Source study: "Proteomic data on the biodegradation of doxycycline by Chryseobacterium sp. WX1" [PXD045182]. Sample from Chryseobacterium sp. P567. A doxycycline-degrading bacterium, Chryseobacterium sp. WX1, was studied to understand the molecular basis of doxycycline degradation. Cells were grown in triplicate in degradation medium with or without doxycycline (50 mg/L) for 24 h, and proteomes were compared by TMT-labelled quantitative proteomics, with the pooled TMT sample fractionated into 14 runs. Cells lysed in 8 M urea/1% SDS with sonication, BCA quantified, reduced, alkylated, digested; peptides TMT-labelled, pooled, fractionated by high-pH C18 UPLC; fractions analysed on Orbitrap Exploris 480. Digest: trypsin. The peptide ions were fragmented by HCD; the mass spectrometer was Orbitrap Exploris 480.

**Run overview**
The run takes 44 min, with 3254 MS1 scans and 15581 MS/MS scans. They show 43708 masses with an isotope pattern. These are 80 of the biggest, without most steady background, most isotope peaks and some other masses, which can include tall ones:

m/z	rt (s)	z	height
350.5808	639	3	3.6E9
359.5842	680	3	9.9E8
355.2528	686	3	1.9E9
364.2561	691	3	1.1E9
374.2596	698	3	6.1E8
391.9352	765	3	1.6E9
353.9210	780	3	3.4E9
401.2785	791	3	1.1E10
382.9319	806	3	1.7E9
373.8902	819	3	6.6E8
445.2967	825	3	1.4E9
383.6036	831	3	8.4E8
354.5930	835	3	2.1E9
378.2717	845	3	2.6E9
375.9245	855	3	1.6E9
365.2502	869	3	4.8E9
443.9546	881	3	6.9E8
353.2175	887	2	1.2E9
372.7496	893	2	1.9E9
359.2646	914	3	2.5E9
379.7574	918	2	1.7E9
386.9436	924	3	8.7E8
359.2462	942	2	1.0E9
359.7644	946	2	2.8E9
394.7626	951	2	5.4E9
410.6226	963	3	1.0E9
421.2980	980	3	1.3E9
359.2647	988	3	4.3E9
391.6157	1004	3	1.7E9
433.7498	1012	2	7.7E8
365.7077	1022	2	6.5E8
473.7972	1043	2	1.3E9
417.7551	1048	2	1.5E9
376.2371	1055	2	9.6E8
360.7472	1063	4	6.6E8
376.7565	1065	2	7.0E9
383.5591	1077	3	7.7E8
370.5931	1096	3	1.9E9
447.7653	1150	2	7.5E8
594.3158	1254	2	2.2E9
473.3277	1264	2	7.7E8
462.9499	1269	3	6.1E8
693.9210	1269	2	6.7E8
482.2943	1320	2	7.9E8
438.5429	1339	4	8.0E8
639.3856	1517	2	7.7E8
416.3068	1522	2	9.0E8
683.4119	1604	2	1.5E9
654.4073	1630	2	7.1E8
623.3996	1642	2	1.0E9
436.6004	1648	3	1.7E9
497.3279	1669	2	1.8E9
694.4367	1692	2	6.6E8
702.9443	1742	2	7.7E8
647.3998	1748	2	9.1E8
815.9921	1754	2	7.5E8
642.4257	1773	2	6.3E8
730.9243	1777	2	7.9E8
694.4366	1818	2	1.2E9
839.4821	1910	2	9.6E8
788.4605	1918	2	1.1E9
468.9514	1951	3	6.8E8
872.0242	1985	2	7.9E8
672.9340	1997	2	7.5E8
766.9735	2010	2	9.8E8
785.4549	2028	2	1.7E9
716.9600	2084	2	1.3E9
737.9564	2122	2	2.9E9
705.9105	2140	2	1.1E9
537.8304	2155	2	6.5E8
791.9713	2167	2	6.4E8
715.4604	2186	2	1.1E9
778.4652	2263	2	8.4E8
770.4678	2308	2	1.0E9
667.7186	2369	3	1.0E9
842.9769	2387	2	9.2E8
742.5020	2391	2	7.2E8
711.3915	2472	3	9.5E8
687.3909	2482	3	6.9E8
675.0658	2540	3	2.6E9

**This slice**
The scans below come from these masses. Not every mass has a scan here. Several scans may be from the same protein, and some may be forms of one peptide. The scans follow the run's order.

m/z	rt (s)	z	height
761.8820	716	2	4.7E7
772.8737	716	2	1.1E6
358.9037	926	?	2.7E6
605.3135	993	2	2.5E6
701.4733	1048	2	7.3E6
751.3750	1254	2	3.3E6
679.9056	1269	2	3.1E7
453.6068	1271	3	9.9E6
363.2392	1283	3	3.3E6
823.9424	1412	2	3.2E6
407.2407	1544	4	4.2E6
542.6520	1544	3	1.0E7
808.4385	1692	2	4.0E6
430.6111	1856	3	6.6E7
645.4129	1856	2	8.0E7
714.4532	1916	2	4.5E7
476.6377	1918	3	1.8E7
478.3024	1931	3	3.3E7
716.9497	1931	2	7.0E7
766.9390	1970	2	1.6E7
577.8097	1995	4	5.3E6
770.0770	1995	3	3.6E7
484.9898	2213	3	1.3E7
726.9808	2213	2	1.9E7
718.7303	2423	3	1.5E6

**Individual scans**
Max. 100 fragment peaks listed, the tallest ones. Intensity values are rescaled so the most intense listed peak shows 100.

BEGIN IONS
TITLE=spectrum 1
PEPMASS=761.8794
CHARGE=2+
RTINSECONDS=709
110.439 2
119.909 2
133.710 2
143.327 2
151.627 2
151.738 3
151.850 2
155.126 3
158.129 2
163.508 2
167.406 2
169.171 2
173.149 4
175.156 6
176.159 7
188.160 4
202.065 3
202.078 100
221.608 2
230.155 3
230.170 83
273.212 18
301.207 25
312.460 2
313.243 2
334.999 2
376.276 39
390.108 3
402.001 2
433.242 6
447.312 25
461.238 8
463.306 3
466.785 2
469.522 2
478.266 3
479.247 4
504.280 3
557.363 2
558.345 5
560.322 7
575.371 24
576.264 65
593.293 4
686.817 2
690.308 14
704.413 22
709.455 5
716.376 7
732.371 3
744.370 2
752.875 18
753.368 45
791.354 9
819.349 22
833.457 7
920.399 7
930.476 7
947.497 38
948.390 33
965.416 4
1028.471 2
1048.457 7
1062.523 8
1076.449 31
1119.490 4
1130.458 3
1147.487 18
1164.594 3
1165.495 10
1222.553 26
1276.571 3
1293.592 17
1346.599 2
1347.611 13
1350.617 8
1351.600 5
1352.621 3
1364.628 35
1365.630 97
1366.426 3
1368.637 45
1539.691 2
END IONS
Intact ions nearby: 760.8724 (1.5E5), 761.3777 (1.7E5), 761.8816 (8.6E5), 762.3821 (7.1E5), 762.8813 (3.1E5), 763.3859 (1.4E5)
Interpreted peaks: 230.17 [tag ion], 273.21 [a1], 301.21 [b1], 376.28 [y1], 390.11 [internal C[+57.0215]DN], 433.24 [a2], 447.31 [y2], 461.24 [b2], 557.36 [y3-H2O], 558.35 [y3-NH3], 575.37 [y3], 576.26 [b3], 690.31 [b4], 704.41 [y4], 752.88 [precursor-H2O 2+], 753.37 [precursor-NH3 2+], 791.35 [a5], 819.35 [b5], 833.46 [y5], 920.40 [a6], 930.48 [y6-NH3], 947.50 [y6], 948.39 [b6], 1048.46 [a7], 1062.52 [y7], 1076.45 [b7], 1119.49 [a8], 1130.46 [b8-NH3], 1147.49 [b8], 1222.55 [y8]
Plausible peptides:
1. [+229.1629]-AC[+57.0215]DNEEQAK[+229.1629]	99%
Protein: Uncharacterized protein (EG352_02780, A0A1Z3W050, Chryseobacterium indologenes)

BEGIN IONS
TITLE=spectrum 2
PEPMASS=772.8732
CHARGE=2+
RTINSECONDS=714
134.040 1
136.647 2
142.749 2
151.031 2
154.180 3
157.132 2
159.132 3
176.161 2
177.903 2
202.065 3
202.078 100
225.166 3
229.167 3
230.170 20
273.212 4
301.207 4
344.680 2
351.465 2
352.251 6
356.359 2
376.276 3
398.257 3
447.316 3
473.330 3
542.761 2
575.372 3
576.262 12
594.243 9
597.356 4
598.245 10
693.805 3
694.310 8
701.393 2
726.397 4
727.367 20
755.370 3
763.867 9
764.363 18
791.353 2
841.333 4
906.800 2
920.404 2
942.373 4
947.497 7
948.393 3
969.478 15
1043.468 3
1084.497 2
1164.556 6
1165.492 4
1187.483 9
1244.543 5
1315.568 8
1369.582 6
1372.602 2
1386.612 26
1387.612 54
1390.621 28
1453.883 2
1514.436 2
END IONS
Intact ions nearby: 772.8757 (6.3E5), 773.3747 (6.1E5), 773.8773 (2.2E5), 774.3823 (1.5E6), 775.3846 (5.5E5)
Compared with scan 1, the neutral mass is about 21.99 Da heavier. Recurring here: that scan's b1, b3, y1, y2 and y3. Moved by the same mass: that scan's y4 to 726.40, y6 to 969.48, y7 to 1084.50, y8 to 1244.54.
Interpreted peaks: 230.17 [tag ion], 273.21 [a1], 301.21 [b1], 376.28 [y1], 447.32 [y2], 542.76 [y7 2+], 575.37 [y3], 576.26 [b3], 726.40 [y4], 763.87 [precursor-H2O 2+], 764.36 [precursor-NH3 2+], 969.48 [y6], 1084.50 [y7], 1244.54 [y8]
Plausible peptides:
1. [+229.1629]-AC[+57.0215]DNEEQAK[+229.1629] plus a sodium ion in place of a proton (+21.982 Da), site not determined	75%
2. another sequence or form	25%
Protein: Uncharacterized protein (EG352_02780, A0A1Z3W050, Chryseobacterium indologenes), if the peptide is right

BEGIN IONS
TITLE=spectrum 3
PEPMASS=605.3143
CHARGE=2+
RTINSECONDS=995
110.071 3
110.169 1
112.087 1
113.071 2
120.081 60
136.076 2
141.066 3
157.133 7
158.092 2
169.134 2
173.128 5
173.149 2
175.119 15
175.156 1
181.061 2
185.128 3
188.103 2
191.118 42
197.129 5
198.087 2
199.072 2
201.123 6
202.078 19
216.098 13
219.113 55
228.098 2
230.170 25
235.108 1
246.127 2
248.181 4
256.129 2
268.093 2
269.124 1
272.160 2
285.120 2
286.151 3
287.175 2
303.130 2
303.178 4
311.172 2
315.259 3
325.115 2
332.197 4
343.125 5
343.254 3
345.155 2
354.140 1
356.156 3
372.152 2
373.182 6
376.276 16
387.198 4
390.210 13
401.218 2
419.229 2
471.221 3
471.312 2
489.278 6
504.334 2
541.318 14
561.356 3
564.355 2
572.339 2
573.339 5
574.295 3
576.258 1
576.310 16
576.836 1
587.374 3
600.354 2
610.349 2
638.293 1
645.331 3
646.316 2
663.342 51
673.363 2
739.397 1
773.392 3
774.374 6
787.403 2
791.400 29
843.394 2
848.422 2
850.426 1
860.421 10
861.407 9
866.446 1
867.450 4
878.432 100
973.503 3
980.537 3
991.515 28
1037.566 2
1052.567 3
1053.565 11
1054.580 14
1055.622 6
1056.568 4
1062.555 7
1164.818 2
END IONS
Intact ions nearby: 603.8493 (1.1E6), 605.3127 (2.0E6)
Interpreted peaks: 112.09 [imm(R-NH3)], 120.08 [imm(F)], 157.13 [internal AI-CO], 158.09 [y1-NH3], 173.13 [internal IS-CO], 175.12 [y1], 185.13 [internal AI], 188.10 [internal SQ-CO], 191.12 [a2], 198.09 [internal SQ-H2O], 201.12 [internal IS], 216.10 [internal SQ], 219.11 [b2], 272.16 [internal AIS], 285.12 [internal SQS-H2O], 286.15 [y2-NH3], 303.13 [internal SQS], 303.18 [y2], 332.20 [b3], 373.18 [y3-NH3], 387.20 [y7-H2O 2+], 390.21 [y3], 401.22 [b4-H2O], 419.23 [b4], 489.28 [y4], 576.31 [y5], 645.33 [y6-H2O], 646.32 [y6-NH3], 663.34 [y6], 773.39 [y7-H2O], 774.37 [y7-NH3], 791.40 [y7], 860.42 [y8-H2O], 861.41 [y8-NH3], 878.43 [y8], 973.50 [y9-H2O], 991.52 [y9], 1062.56 [y10]
Plausible peptides:
1. FAISQSSVSQR	99%
Protein: Winged helix-turn-helix transcriptional regulator (EU348_10900, A0A411DMQ8, Chryseobacterium indologenes)

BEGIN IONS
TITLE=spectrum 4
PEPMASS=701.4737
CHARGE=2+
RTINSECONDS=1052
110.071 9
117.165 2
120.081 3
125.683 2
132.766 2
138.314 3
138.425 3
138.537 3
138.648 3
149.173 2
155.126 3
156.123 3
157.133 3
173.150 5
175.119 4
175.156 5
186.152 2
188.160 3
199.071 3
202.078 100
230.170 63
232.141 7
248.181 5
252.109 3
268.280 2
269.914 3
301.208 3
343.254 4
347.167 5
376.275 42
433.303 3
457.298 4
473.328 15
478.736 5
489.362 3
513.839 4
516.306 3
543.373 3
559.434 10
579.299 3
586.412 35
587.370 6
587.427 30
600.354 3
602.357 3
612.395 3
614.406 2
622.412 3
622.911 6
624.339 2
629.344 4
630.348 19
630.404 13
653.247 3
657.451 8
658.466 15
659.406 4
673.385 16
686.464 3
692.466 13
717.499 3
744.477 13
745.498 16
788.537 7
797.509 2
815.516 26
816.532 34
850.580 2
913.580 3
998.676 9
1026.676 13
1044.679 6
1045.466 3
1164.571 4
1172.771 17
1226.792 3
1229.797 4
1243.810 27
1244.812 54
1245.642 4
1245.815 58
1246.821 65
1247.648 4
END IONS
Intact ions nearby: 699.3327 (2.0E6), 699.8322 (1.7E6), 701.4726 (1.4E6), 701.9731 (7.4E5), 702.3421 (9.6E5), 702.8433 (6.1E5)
Interpreted peaks: 230.17 [tag ion], 376.28 [y1], 457.30 [b5 2+], 489.36 [y2], 513.84 [b6 2+], 559.43 [a1], 586.41 [y3], 587.43 [b1], 657.45 [y4], 658.47 [b2], 692.47 [precursor-H2O 2+], 717.50 [a3], 744.48 [y5], 745.50 [b3], 788.54 [a4], 797.51 [y6-H2O], 815.52 [y6], 816.53 [b4], 913.58 [b5], 998.68 [a6], 1026.68 [b6]
Plausible peptides:
1. [+229.1629]-K[+229.1629]ASAPIK[+229.1629]	85%
2. another sequence or form	15%
Protein: Protein RecA (recA, A0A0N1KSQ5, Chryseobacterium indologenes)

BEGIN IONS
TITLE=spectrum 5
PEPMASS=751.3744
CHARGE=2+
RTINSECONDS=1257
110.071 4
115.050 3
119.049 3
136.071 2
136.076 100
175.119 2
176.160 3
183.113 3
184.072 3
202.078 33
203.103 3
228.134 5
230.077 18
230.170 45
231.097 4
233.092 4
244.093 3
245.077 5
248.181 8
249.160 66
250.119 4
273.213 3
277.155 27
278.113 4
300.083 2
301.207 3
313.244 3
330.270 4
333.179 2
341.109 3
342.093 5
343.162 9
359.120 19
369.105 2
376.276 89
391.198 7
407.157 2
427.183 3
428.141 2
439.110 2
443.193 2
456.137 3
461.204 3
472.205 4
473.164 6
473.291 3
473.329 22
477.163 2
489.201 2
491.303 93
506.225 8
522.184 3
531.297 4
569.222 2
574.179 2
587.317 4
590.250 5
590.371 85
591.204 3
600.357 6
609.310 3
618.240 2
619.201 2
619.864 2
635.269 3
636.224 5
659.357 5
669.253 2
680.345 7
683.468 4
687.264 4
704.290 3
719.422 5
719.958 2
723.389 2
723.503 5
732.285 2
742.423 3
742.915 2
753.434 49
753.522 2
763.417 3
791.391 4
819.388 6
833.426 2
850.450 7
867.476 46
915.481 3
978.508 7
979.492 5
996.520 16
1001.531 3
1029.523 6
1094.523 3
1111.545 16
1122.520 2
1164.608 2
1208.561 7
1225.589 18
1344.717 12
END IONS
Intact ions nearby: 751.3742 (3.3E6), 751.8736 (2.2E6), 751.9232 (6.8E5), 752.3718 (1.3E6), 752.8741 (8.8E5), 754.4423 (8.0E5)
Interpreted peaks: 136.08 [imm(Y)], 228.13 [internal LN], 230.08 [internal ND], 230.17 [tag ion], 244.09 [internal EN], 245.08 [internal DE], 249.16 [a2], 250.12 [internal NY-CO], 277.16 [b2], 278.11 [internal NY], 341.11 [internal NDE-H2O], 343.16 [internal LND], 359.12 [internal NDE], 376.28 [y1], 391.20 [b3], 407.16 [internal ENY], 472.21 [internal LNDE], 473.16 [internal NDEN], 473.29 [y2-H2O], 489.20 [b4-NH3], 491.30 [y2], 506.23 [b4], 522.18 [internal DENY], 590.37 [y3], 618.24 [b5-NH3], 635.27 [b5], 732.29 [b6-NH3], 753.43 [y4], 850.45 [y5-NH3], 867.48 [y5], 978.51 [y6-H2O], 979.49 [y6-NH3], 996.52 [y6], 1094.52 [y7-NH3], 1111.55 [y7], 1208.56 [y8-NH3], 1225.59 [y8]
Plausible peptides:
1. YLNDENYVDK[+229.1629]	99%
Protein: YfhO family protein (EU348_03905, A0A411DJ04, Chryseobacterium indologenes)

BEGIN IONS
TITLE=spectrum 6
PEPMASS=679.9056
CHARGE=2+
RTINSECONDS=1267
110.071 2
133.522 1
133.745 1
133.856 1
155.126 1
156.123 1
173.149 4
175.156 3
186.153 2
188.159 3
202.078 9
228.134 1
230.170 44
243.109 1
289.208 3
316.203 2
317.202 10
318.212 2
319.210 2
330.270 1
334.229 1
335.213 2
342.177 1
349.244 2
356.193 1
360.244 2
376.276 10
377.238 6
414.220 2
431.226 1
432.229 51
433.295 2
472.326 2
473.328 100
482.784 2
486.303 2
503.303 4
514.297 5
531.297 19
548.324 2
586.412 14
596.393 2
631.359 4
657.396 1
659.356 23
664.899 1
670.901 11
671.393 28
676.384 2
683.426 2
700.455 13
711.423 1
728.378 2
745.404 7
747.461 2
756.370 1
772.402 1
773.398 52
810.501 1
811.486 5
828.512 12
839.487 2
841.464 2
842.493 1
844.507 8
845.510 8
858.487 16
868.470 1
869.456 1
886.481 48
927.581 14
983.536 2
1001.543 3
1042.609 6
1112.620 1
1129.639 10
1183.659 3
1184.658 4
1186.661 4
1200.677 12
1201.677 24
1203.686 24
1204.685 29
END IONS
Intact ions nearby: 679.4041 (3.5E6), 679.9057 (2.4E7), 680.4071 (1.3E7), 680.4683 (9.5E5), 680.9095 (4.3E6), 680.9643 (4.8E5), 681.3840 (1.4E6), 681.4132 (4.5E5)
Interpreted peaks: 228.13 [internal VQ], 230.17 [tag ion], 243.11 [internal QN], 289.21 [a1], 317.20 [b1], 342.18 [internal VQN], 356.19 [internal QNL], 376.28 [y1], 414.22 [b2-H2O], 432.23 [b2], 473.33 [y2], 503.30 [a3], 531.30 [b3], 586.41 [y3], 631.36 [a4], 659.36 [b4], 670.90 [precursor-H2O 2+], 671.39 [precursor-NH3 2+], 683.43 [y4-NH3], 700.46 [y4], 745.40 [a5], 756.37 [b5-NH3], 773.40 [b5], 811.49 [y5-NH3], 828.51 [y5], 858.49 [a6], 868.47 [b6-H2O], 869.46 [b6-NH3], 886.48 [b6], 927.58 [y6], 983.54 [b7], 1042.61 [y7]
Plausible peptides:
1. [+229.1629]-SDVQNLPK[+229.1629]	99%
Protein: Alpha-2-macroglobulin domain-containing protein (EU348_02905, A0A411DIF3, Chryseobacterium indologenes)

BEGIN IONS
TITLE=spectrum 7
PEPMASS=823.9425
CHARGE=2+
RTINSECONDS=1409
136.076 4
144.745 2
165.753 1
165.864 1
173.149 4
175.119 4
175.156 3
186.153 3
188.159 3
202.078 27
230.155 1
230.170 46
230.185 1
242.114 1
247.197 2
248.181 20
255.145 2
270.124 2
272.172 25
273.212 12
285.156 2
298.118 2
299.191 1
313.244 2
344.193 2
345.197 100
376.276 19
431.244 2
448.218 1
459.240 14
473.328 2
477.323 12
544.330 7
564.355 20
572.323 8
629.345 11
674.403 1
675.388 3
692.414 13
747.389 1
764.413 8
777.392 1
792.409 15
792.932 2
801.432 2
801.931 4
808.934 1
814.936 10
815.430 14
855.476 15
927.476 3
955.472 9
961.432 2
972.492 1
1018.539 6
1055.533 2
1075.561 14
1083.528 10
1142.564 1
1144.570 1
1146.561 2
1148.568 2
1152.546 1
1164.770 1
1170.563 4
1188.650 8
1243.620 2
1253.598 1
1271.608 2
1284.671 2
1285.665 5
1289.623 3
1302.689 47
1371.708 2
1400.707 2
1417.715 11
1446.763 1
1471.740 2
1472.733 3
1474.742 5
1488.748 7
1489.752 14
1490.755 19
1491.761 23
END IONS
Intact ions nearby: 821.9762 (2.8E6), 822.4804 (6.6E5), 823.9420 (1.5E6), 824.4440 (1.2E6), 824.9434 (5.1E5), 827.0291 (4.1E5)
Interpreted peaks: 136.08 [imm(Y)], 230.17 [tag ion], 285.16 [internal NLG], 345.20 [b1], 376.28 [y1], 431.24 [a2], 448.22 [internal NLGY], 459.24 [b2], 477.32 [y2], 544.33 [a3], 564.36 [y3], 572.32 [b3], 629.35 [b4], 674.40 [y4-H2O], 675.39 [y4-NH3], 692.41 [y4], 764.41 [a5], 792.41 [b5], 814.94 [precursor-H2O 2+], 815.43 [precursor-NH3 2+], 855.48 [y5], 927.48 [a6], 955.47 [b6], 1018.54 [y6], 1055.53 [a7], 1075.56 [y7], 1083.53 [b7], 1142.56 [a8], 1152.55 [b8-H2O], 1170.56 [b8], 1188.65 [y8], 1243.62 [a9], 1253.60 [b9-H2O], 1271.61 [b9], 1284.67 [y9-H2O], 1285.67 [y9-NH3], 1302.69 [y9]
Plausible peptides:
1. [+229.1629]-N[+0.9840]NLGYYQSTK[+229.1629]	99%
Protein: Alpha-2-macroglobulin domain-containing protein (EU348_02905, A0A411DIF3, Chryseobacterium indologenes)

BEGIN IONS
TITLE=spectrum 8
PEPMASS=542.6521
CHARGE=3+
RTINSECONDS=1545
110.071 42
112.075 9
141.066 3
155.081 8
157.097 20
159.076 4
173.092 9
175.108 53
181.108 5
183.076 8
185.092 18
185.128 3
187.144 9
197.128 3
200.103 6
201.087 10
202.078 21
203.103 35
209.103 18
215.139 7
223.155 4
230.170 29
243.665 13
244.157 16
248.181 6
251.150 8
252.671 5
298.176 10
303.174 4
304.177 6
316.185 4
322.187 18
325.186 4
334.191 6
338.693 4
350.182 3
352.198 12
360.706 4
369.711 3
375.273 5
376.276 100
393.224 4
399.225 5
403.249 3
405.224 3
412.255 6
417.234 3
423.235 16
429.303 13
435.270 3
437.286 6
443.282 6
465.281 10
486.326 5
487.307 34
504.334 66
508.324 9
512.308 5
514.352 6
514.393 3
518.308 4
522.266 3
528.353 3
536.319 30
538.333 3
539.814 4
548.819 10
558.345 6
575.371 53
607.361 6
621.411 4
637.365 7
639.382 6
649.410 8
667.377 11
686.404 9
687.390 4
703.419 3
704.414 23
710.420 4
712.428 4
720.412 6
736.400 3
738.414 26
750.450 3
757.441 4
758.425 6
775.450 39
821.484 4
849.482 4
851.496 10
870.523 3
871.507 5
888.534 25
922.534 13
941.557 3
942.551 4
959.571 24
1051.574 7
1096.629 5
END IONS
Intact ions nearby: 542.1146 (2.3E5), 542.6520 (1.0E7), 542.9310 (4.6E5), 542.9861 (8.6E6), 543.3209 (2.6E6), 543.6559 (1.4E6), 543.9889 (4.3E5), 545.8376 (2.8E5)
Interpreted peaks: 110.07 [imm(H)], 173.09 [internal AE-CO], 175.11 [a2], 181.11 [internal HA-CO], 183.08 [internal AE-H2O], 185.09 [b2-H2O], 185.13 [internal AI], 187.14 [internal TL-CO], 197.13 [internal TL-H2O], 200.10 [internal AQ], 201.09 [internal AE], 203.10 [b2], 209.10 [internal HA], 215.14 [internal TL], 223.16 [internal LH-CO], 230.17 [tag ion], 244.16 [y2-NH3 2+], 251.15 [internal LH], 252.67 [y2 2+], 298.18 [b3-H2O], 316.19 [b3], 322.19 [internal LHA], 325.19 [b6-H2O 2+], 334.19 [b6 2+], 352.20 [internal TLH], 360.71 [b7-H2O 2+], 369.71 [b7 2+], 376.28 [y1], 393.22 [internal HAIA], 399.23 [b4-H2O], 417.23 [b4], 423.24 [internal TLHA], 435.27 [internal LHAI], 465.28 [internal LTLH], 486.33 [y2-H2O], 487.31 [y2-NH3], 504.33 [y2], 512.31 [b5-H2O], 539.81 [y8-H2O 2+], 548.82 [y8 2+], 558.35 [y3-NH3], 575.37 [y3], 639.38 [a6], 667.38 [b6], 686.40 [y4-H2O], 687.39 [y4-NH3], 703.42 [y11-H2O 2+], 704.41 [y4], 710.42 [a7], 712.43 [y11 2+], 738.41 [b7], 757.44 [y5-H2O], 758.43 [y5-NH3], 775.45 [y5], 851.50 [b8], 870.52 [y6-H2O], 871.51 [y6-NH3], 888.53 [y6], 922.53 [b9], 941.56 [y7-H2O], 942.55 [y7-NH3], 959.57 [y7], 1051.57 [b10], 1096.63 [y8]
Plausible peptides:
1. TTLTLHAIAEAQK[+229.1629]	99%
Protein: Protein RecA (recA, A0A0N1KSQ5, Chryseobacterium indologenes)

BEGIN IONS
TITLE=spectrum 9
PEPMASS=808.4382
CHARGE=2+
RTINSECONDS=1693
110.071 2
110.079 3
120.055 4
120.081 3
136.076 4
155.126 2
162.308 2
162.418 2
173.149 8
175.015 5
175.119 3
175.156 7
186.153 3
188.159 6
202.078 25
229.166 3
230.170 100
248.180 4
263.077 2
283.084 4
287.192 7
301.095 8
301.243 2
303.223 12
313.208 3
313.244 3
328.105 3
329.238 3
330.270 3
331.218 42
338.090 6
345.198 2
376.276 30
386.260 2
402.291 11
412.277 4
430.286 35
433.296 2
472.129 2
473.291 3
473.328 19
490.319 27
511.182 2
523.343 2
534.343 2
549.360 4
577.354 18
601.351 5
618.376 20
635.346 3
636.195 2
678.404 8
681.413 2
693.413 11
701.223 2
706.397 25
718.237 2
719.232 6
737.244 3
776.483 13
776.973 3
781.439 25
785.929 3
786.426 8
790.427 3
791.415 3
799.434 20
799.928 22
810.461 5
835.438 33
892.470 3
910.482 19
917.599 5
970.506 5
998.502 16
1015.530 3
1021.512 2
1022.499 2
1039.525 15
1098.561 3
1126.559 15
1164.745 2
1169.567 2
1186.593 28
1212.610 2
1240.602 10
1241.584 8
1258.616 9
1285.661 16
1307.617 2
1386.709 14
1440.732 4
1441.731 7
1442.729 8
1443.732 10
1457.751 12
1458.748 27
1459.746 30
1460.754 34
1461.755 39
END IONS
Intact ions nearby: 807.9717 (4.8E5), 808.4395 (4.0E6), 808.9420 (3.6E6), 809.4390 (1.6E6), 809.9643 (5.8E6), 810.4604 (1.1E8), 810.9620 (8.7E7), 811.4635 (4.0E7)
Interpreted peaks: 120.08 [imm(F)], 136.08 [imm(Y)], 230.17 [tag ion], 303.22 [a1], 331.22 [b1], 376.28 [y1], 402.29 [a2], 412.28 [b2-H2O], 430.29 [b2], 473.29 [y2-NH3], 490.32 [y2], 549.36 [a3], 577.35 [b3], 601.35 [y3-NH3], 618.38 [y3], 678.40 [a4], 706.40 [b4], 781.44 [y4], 799.43 [precursor-H2O 2+], 799.93 [precursor-NH3 2+], 835.44 [b5], 892.47 [y5-H2O], 910.48 [y5], 970.51 [a6], 998.50 [b6], 1021.51 [y6-H2O], 1022.50 [y6-NH3], 1039.53 [y6], 1098.56 [a7], 1126.56 [b7], 1169.57 [y7-NH3], 1186.59 [y7], 1212.61 [a8], 1240.60 [b8], 1285.66 [y8]
Plausible peptides:
1. [+229.1629]-TVFEEYQNK[+229.1629]	99%
Protein: Alpha-2-macroglobulin domain-containing protein (EU348_02905, A0A411DIF3, Chryseobacterium indologenes)

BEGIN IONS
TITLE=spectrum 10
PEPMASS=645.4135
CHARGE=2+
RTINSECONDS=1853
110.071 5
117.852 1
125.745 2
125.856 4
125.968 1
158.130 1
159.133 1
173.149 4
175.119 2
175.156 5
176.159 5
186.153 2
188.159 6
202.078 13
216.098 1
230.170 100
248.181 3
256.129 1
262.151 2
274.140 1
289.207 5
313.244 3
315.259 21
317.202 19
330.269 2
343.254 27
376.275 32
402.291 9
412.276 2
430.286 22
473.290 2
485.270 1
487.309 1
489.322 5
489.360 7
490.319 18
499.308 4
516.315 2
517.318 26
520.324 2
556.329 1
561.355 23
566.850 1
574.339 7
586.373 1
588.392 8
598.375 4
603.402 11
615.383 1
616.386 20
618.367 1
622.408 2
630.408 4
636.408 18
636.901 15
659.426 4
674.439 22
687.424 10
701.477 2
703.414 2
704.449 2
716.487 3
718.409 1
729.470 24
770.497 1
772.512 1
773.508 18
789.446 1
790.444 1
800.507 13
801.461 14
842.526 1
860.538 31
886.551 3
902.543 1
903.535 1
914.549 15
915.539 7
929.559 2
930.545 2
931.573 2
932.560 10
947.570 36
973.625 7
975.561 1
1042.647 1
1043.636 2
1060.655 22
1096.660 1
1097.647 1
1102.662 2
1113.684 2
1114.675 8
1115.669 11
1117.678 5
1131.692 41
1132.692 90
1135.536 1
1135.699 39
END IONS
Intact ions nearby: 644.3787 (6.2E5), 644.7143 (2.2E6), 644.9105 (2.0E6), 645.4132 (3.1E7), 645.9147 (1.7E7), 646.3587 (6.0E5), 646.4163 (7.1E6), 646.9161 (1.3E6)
Interpreted peaks: 230.17 [tag ion], 289.21 [a1], 317.20 [b1], 376.28 [y1], 402.29 [a2], 412.28 [b2-H2O], 430.29 [b2], 489.32 [a3], 489.36 [y2], 499.31 [b3-H2O], 517.32 [b3], 556.33 [b4-H2O], 574.34 [b4], 586.37 [y3-NH3], 603.40 [y3], 636.41 [precursor-H2O 2+], 636.90 [precursor-NH3 2+], 659.43 [a5], 687.42 [b5], 716.49 [y4], 773.51 [y5], 801.46 [b6], 842.53 [y6-H2O], 860.54 [y6], 886.55 [a7], 914.55 [b7], 973.63 [y7]
Plausible peptides:
1. [+229.1629]-SISGLNLK[+229.1629]	95%
Protein: SbsA Ig-like domain-containing protein (EU348_13095, A0A411DNW9, Chryseobacterium indologenes)

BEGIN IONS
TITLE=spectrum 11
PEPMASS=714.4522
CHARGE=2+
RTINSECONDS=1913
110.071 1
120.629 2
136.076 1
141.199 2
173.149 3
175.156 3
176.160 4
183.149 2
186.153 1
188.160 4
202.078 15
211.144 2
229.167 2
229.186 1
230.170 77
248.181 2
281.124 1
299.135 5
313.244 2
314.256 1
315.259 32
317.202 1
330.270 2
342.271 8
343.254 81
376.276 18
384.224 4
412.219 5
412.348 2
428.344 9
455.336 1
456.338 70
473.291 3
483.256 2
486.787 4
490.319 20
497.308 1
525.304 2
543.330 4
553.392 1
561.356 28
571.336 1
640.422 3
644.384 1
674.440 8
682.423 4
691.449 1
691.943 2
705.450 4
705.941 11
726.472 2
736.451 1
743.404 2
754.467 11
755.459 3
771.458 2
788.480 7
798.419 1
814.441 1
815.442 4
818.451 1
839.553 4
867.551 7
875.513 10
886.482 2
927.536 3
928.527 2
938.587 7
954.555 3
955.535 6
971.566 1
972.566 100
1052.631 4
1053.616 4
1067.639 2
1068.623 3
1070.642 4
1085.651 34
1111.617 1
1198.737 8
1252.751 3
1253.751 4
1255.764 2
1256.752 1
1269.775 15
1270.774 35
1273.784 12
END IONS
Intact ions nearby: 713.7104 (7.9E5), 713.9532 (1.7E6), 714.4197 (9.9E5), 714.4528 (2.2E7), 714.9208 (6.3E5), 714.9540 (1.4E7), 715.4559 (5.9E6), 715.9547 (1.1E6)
Interpreted peaks: 183.15 [internal LP-CO], 211.14 [internal LP], 230.17 [tag ion], 281.12 [internal PSN-H2O], 299.14 [internal PSN], 315.26 [a1], 343.25 [b1], 376.28 [y1], 412.22 [internal LPSN], 428.34 [a2], 456.34 [b2], 473.29 [y2-NH3], 483.26 [internal PSNIA], 486.79 [y7 2+], 490.32 [y2], 543.33 [y8 2+], 553.39 [b3], 561.36 [y3], 640.42 [b4], 674.44 [y4], 705.45 [precursor-H2O 2+], 705.94 [precursor-NH3 2+], 726.47 [a5], 736.45 [b5-H2O], 754.47 [b5], 771.46 [y5-NH3], 788.48 [y5], 839.55 [a6], 867.55 [b6], 875.51 [y6], 938.59 [b7], 954.56 [y7-H2O], 955.54 [y7-NH3], 972.57 [y7], 1052.63 [b8], 1067.64 [y8-H2O], 1068.62 [y8-NH3], 1085.65 [y8]
Plausible peptides:
1. [+229.1629]-ILPSNIANK[+229.1629]	99%
Protein: SbsA Ig-like domain-containing protein (EU348_13095, A0A411DNW9, Chryseobacterium indologenes)

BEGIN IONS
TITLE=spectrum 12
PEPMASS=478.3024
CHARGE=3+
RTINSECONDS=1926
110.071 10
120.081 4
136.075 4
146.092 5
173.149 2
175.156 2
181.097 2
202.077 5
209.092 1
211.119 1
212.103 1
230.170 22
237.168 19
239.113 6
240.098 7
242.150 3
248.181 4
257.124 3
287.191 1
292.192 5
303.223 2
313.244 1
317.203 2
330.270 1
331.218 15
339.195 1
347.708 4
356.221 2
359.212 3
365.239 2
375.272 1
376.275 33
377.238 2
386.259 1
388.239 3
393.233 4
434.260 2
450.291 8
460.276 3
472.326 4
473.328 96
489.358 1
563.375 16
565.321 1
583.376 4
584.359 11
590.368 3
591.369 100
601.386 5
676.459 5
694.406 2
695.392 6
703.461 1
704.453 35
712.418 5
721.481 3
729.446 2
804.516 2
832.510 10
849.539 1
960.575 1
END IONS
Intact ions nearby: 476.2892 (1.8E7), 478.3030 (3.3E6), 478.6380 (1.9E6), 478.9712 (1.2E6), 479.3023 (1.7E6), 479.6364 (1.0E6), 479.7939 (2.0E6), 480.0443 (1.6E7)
Interpreted peaks: 120.08 [imm(F)], 230.17 [tag ion], 237.17 [y2 2+], 242.15 [internal IQ], 257.12 [internal QQ], 303.22 [a1], 331.22 [b1], 376.28 [y1], 450.29 [a2], 460.28 [b2-H2O], 473.33 [y2], 563.38 [a3], 583.38 [y3-H2O], 584.36 [y3-NH3], 591.37 [b3], 601.39 [y3], 676.46 [a4], 704.45 [b4], 712.42 [y4-NH3], 729.45 [y4], 804.52 [a5], 832.51 [b5], 960.58 [b6]
Plausible peptides:
1. [+229.1629]-TFLIQQPK[+229.1629]	95%
Protein: Alpha-2-macroglobulin domain-containing protein (EU348_02905, A0A411DIF3, Chryseobacterium indologenes)

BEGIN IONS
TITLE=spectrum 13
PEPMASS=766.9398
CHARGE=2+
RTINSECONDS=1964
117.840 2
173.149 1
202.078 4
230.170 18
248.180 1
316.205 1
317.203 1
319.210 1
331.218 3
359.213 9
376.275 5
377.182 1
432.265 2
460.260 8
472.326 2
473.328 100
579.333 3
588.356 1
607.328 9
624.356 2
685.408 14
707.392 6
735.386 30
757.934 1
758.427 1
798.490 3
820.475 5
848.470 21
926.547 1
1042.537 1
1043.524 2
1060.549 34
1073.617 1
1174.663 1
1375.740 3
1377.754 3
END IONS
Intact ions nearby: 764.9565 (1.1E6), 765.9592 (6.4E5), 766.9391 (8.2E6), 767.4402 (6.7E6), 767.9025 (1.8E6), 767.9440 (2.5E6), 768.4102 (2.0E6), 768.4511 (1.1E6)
Interpreted peaks: 230.17 [tag ion], 331.22 [a1], 359.21 [b1], 376.28 [y1], 377.18 [internal TFQ], 432.27 [a2], 460.26 [b2], 473.33 [y2], 579.33 [a3], 588.36 [y3], 607.33 [b3], 685.41 [y4], 707.39 [a4], 735.39 [b4], 757.93 [precursor-H2O 2+], 758.43 [precursor-NH3 2+], 798.49 [y5], 820.48 [a5], 848.47 [b5], 926.55 [y6], 1042.54 [b7-H2O], 1043.52 [b7-NH3], 1060.55 [b7], 1073.62 [y7], 1174.66 [y8]
Plausible peptides:
1. [+229.1629]-ETFQLPDPK[+229.1629]	99%
Protein: Alpha-2-macroglobulin domain-containing protein (EU348_02905, A0A411DIF3, Chryseobacterium indologenes)

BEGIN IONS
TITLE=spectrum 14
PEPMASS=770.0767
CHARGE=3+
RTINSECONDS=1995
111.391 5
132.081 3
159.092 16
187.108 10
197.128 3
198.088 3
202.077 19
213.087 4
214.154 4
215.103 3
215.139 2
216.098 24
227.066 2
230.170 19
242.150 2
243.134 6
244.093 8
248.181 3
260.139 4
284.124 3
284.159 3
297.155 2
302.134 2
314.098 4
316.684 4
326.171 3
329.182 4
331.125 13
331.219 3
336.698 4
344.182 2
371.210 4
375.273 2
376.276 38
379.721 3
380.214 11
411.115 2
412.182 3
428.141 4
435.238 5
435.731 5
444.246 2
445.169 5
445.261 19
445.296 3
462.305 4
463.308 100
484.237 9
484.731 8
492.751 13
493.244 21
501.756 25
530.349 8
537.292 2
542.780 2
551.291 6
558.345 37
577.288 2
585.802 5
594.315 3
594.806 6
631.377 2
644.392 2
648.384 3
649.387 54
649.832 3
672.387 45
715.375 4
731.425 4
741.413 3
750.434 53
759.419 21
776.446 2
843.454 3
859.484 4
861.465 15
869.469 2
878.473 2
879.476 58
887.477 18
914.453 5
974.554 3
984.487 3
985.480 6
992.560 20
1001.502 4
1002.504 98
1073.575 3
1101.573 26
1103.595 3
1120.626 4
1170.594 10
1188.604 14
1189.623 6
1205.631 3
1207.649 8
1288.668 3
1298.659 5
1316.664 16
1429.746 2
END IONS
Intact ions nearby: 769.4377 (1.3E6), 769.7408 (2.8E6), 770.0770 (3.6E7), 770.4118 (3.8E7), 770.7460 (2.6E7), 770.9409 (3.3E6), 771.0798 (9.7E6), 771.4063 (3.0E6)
Interpreted peaks: 159.09 [imm(W)], 187.11 [internal VS], 198.09 [internal SQ-H2O], 214.15 [internal QI-CO], 215.10 [internal DV], 215.14 [internal IE-CO], 216.10 [internal SQ], 230.17 [tag ion], 242.15 [internal QI], 243.13 [internal IE], 244.09 [internal QD], 284.12 [internal DVS-H2O], 302.13 [internal DVS], 316.68 [y3-NH3 2+], 326.17 [internal IET-H2O], 329.18 [internal SQI], 331.13 [internal SQD], 331.22 [b1], 344.18 [internal IET], 376.28 [y1], 445.17 [internal NSQD], 445.26 [b2], 445.30 [y2-H2O], 463.31 [y2], 530.35 [a3], 558.35 [b3], 631.38 [y3-H2O], 644.39 [a4], 649.39 [y3], 672.39 [b4], 731.43 [a5], 741.41 [b5-H2O], 750.43 [y4], 759.42 [b5], 859.48 [a6], 861.47 [y5-H2O], 869.47 [b6-H2O], 879.48 [y5], 887.48 [b6], 974.55 [y6-H2O], 984.49 [b7-H2O], 985.48 [b7-NH3], 992.56 [y6], 1002.50 [b7], 1073.58 [a8], 1101.57 [b8], 1103.60 [y7-NH3], 1120.63 [y7], 1170.59 [b9-H2O], 1188.60 [b9], 1207.65 [y8], 1288.67 [a10], 1298.66 [b10-H2O], 1316.66 [b10], 1429.75 [b11]
Plausible peptides:
1. [+229.1629]-TNINSQDVSQIETWSK[+229.1629]	99%
Protein: Alpha-2-macroglobulin domain-containing protein (EU348_02905, A0A411DIF3, Chryseobacterium indologenes)

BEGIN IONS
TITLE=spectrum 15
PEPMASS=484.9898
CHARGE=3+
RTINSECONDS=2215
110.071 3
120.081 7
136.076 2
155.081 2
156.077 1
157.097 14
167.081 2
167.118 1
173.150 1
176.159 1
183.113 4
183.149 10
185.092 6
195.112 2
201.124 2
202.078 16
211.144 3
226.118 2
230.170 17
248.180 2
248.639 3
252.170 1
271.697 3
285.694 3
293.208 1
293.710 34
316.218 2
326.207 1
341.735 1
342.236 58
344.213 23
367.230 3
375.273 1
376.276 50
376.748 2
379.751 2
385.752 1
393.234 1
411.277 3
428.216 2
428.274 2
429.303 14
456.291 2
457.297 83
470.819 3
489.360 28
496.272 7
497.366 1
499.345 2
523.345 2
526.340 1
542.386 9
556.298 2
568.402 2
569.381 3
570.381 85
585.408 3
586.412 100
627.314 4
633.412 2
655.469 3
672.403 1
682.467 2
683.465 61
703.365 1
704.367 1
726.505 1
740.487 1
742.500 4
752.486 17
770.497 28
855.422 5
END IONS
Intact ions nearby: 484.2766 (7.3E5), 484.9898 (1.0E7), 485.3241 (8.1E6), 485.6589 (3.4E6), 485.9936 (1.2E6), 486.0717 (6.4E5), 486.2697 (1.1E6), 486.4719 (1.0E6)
Interpreted peaks: 157.10 [internal SP-CO], 167.08 [internal SP-H2O], 167.12 [internal PP-CO], 183.11 [internal IS-H2O], 183.15 [internal PI-CO], 185.09 [internal SP], 195.11 [internal PP], 201.12 [internal IS], 211.14 [internal PI], 230.17 [tag ion], 293.71 [y3 2+], 316.22 [a1], 342.24 [y4 2+], 344.21 [b1], 376.28 [y1], 376.75 [y5-H2O 2+], 385.75 [y5 2+], 429.30 [a2], 457.30 [b2], 489.36 [y2], 542.39 [a3], 568.40 [y3-H2O], 569.38 [y3-NH3], 570.38 [b3], 586.41 [y3], 655.47 [a4], 683.47 [b4], 742.50 [a5], 752.49 [b5-H2O], 770.50 [b5]
Plausible peptides:
1. [+229.1629]-NLIISPPIK[+229.1629]	99%
Protein: SbsA Ig-like domain-containing protein (EU348_13095, A0A411DNW9, Chryseobacterium indologenes)

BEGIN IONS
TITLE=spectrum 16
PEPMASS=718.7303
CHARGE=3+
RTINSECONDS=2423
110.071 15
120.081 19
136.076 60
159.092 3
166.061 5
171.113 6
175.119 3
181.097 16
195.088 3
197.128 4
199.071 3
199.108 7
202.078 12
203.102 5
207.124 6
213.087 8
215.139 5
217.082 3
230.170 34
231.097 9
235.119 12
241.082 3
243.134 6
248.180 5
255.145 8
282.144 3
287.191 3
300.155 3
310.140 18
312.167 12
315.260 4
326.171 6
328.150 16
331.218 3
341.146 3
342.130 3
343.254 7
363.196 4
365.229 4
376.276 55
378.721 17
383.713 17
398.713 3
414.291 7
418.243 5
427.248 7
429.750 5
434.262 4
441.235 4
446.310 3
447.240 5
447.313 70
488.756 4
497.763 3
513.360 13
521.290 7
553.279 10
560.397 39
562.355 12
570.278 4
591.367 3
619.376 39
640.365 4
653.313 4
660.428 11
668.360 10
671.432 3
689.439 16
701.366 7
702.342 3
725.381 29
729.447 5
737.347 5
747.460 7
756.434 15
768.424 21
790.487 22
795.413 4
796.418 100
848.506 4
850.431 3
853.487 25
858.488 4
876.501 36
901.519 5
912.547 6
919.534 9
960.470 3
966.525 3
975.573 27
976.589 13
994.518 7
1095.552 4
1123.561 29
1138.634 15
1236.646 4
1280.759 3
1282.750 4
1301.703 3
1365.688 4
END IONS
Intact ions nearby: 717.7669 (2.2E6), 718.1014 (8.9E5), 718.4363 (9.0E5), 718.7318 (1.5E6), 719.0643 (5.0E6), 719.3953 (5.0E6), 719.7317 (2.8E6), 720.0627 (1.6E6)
Interpreted peaks: 110.07 [imm(H)], 120.08 [imm(F)], 136.08 [imm(Y)], 159.09 [imm(W)], 230.17 [tag ion], 315.26 [a1], 343.25 [b1], 376.28 [y1], 378.72 [y4 2+], 414.29 [b2], 427.25 [y5 2+], 513.36 [b3], 562.36 [y2], 619.38 [y3], 660.43 [b4], 729.45 [b5-H2O], 747.46 [b5], 756.43 [y4], 848.51 [a6], 853.49 [y5], 858.49 [b6-H2O], 876.50 [b6], 975.57 [b7], 1138.63 [b8], 1301.70 [b9]
Plausible peptides:
1. [+229.1629]-LAVFSEVYYPHGWK[+229.1629]	99%
Protein: YfhO family protein (EU348_03905, A0A411DJ04, Chryseobacterium indologenes)

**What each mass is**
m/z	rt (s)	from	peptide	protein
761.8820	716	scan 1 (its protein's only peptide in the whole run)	[+229.1629]-AC[+57.0215]DNEEQAK[+229.1629]	Uncharacterized protein (A0A1Z3W050) (rests on one peptide)
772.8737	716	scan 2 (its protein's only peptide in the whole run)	[+229.1629]-AC[+57.0215]DNEEQAK[+229.1629], carrying a sodium ion in place of a proton (+21.982 Da) at an undetermined site (uncertain)	Uncharacterized protein (A0A1Z3W050), if the peptide is right (rests on one peptide)
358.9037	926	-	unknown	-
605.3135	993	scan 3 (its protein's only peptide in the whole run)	FAISQSSVSQR	Winged helix-turn-helix transcriptional regulator (A0A411DMQ8) (rests on one peptide)
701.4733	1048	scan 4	[+229.1629]-K[+229.1629]ASAPIK[+229.1629]	recA
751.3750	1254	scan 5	YLNDENYVDK[+229.1629]	YfhO family protein (A0A411DJ04)
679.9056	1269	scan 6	[+229.1629]-SDVQNLPK[+229.1629]	Alpha-2-macroglobulin domain-containing protein (A0A411DIF3)
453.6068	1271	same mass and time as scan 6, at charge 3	[+229.1629]-SDVQNLPK[+229.1629]	Alpha-2-macroglobulin domain-containing protein (A0A411DIF3)
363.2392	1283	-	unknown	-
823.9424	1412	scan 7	[+229.1629]-N[+0.9840]NLGYYQSTK[+229.1629]	Alpha-2-macroglobulin domain-containing protein (A0A411DIF3)
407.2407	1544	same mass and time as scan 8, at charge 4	TTLTLHAIAEAQK[+229.1629]	recA
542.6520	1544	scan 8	TTLTLHAIAEAQK[+229.1629]	recA
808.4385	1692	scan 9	[+229.1629]-TVFEEYQNK[+229.1629]	Alpha-2-macroglobulin domain-containing protein (A0A411DIF3)
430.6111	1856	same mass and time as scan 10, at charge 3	[+229.1629]-SISGLNLK[+229.1629]	SbsA Ig-like domain-containing protein (A0A411DNW9)
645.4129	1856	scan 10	[+229.1629]-SISGLNLK[+229.1629]	SbsA Ig-like domain-containing protein (A0A411DNW9)
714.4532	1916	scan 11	[+229.1629]-ILPSNIANK[+229.1629]	SbsA Ig-like domain-containing protein (A0A411DNW9)
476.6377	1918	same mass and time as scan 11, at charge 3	[+229.1629]-ILPSNIANK[+229.1629]	SbsA Ig-like domain-containing protein (A0A411DNW9)
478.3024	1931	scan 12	[+229.1629]-TFLIQQPK[+229.1629]	Alpha-2-macroglobulin domain-containing protein (A0A411DIF3)
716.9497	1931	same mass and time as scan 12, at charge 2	[+229.1629]-TFLIQQPK[+229.1629]	Alpha-2-macroglobulin domain-containing protein (A0A411DIF3)
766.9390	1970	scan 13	[+229.1629]-ETFQLPDPK[+229.1629]	Alpha-2-macroglobulin domain-containing protein (A0A411DIF3)
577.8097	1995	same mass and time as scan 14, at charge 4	[+229.1629]-TNINSQDVSQIETWSK[+229.1629]	Alpha-2-macroglobulin domain-containing protein (A0A411DIF3)
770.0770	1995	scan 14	[+229.1629]-TNINSQDVSQIETWSK[+229.1629]	Alpha-2-macroglobulin domain-containing protein (A0A411DIF3)
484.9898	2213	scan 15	[+229.1629]-NLIISPPIK[+229.1629]	SbsA Ig-like domain-containing protein (A0A411DNW9)
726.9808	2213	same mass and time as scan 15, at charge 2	[+229.1629]-NLIISPPIK[+229.1629]	SbsA Ig-like domain-containing protein (A0A411DNW9)
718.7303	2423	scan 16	[+229.1629]-LAVFSEVYYPHGWK[+229.1629]	YfhO family protein (A0A411DJ04)

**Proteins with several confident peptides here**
- Scans 4 and 8: 2 peptides of Protein RecA (recA, A0A0N1KSQ5, Chryseobacterium indologenes). These scans cover residues 75-87 and 229-235 of its 334 residues.
- Scans 5 and 16: 2 peptides of YfhO family protein (EU348_03905, A0A411DJ04, Chryseobacterium indologenes). These scans cover residues 545-554 and 756-769 of its 846 residues.
- Scans 6, 7, 9, 12, 13 and 14: 6 peptides of Alpha-2-macroglobulin domain-containing protein (EU348_02905, A0A411DIF3, Chryseobacterium indologenes). These scans cover residues 133-148, 390-398, 514-521, 827-834, 1467-1475 and 1910-1919 of its 1977 residues.
- Scans 10, 11 and 15: 3 peptides of SbsA Ig-like domain-containing protein (EU348_13095, A0A411DNW9, Chryseobacterium indologenes). These scans cover residues 70-78, 83-91 and 236-243 of its 599 residues.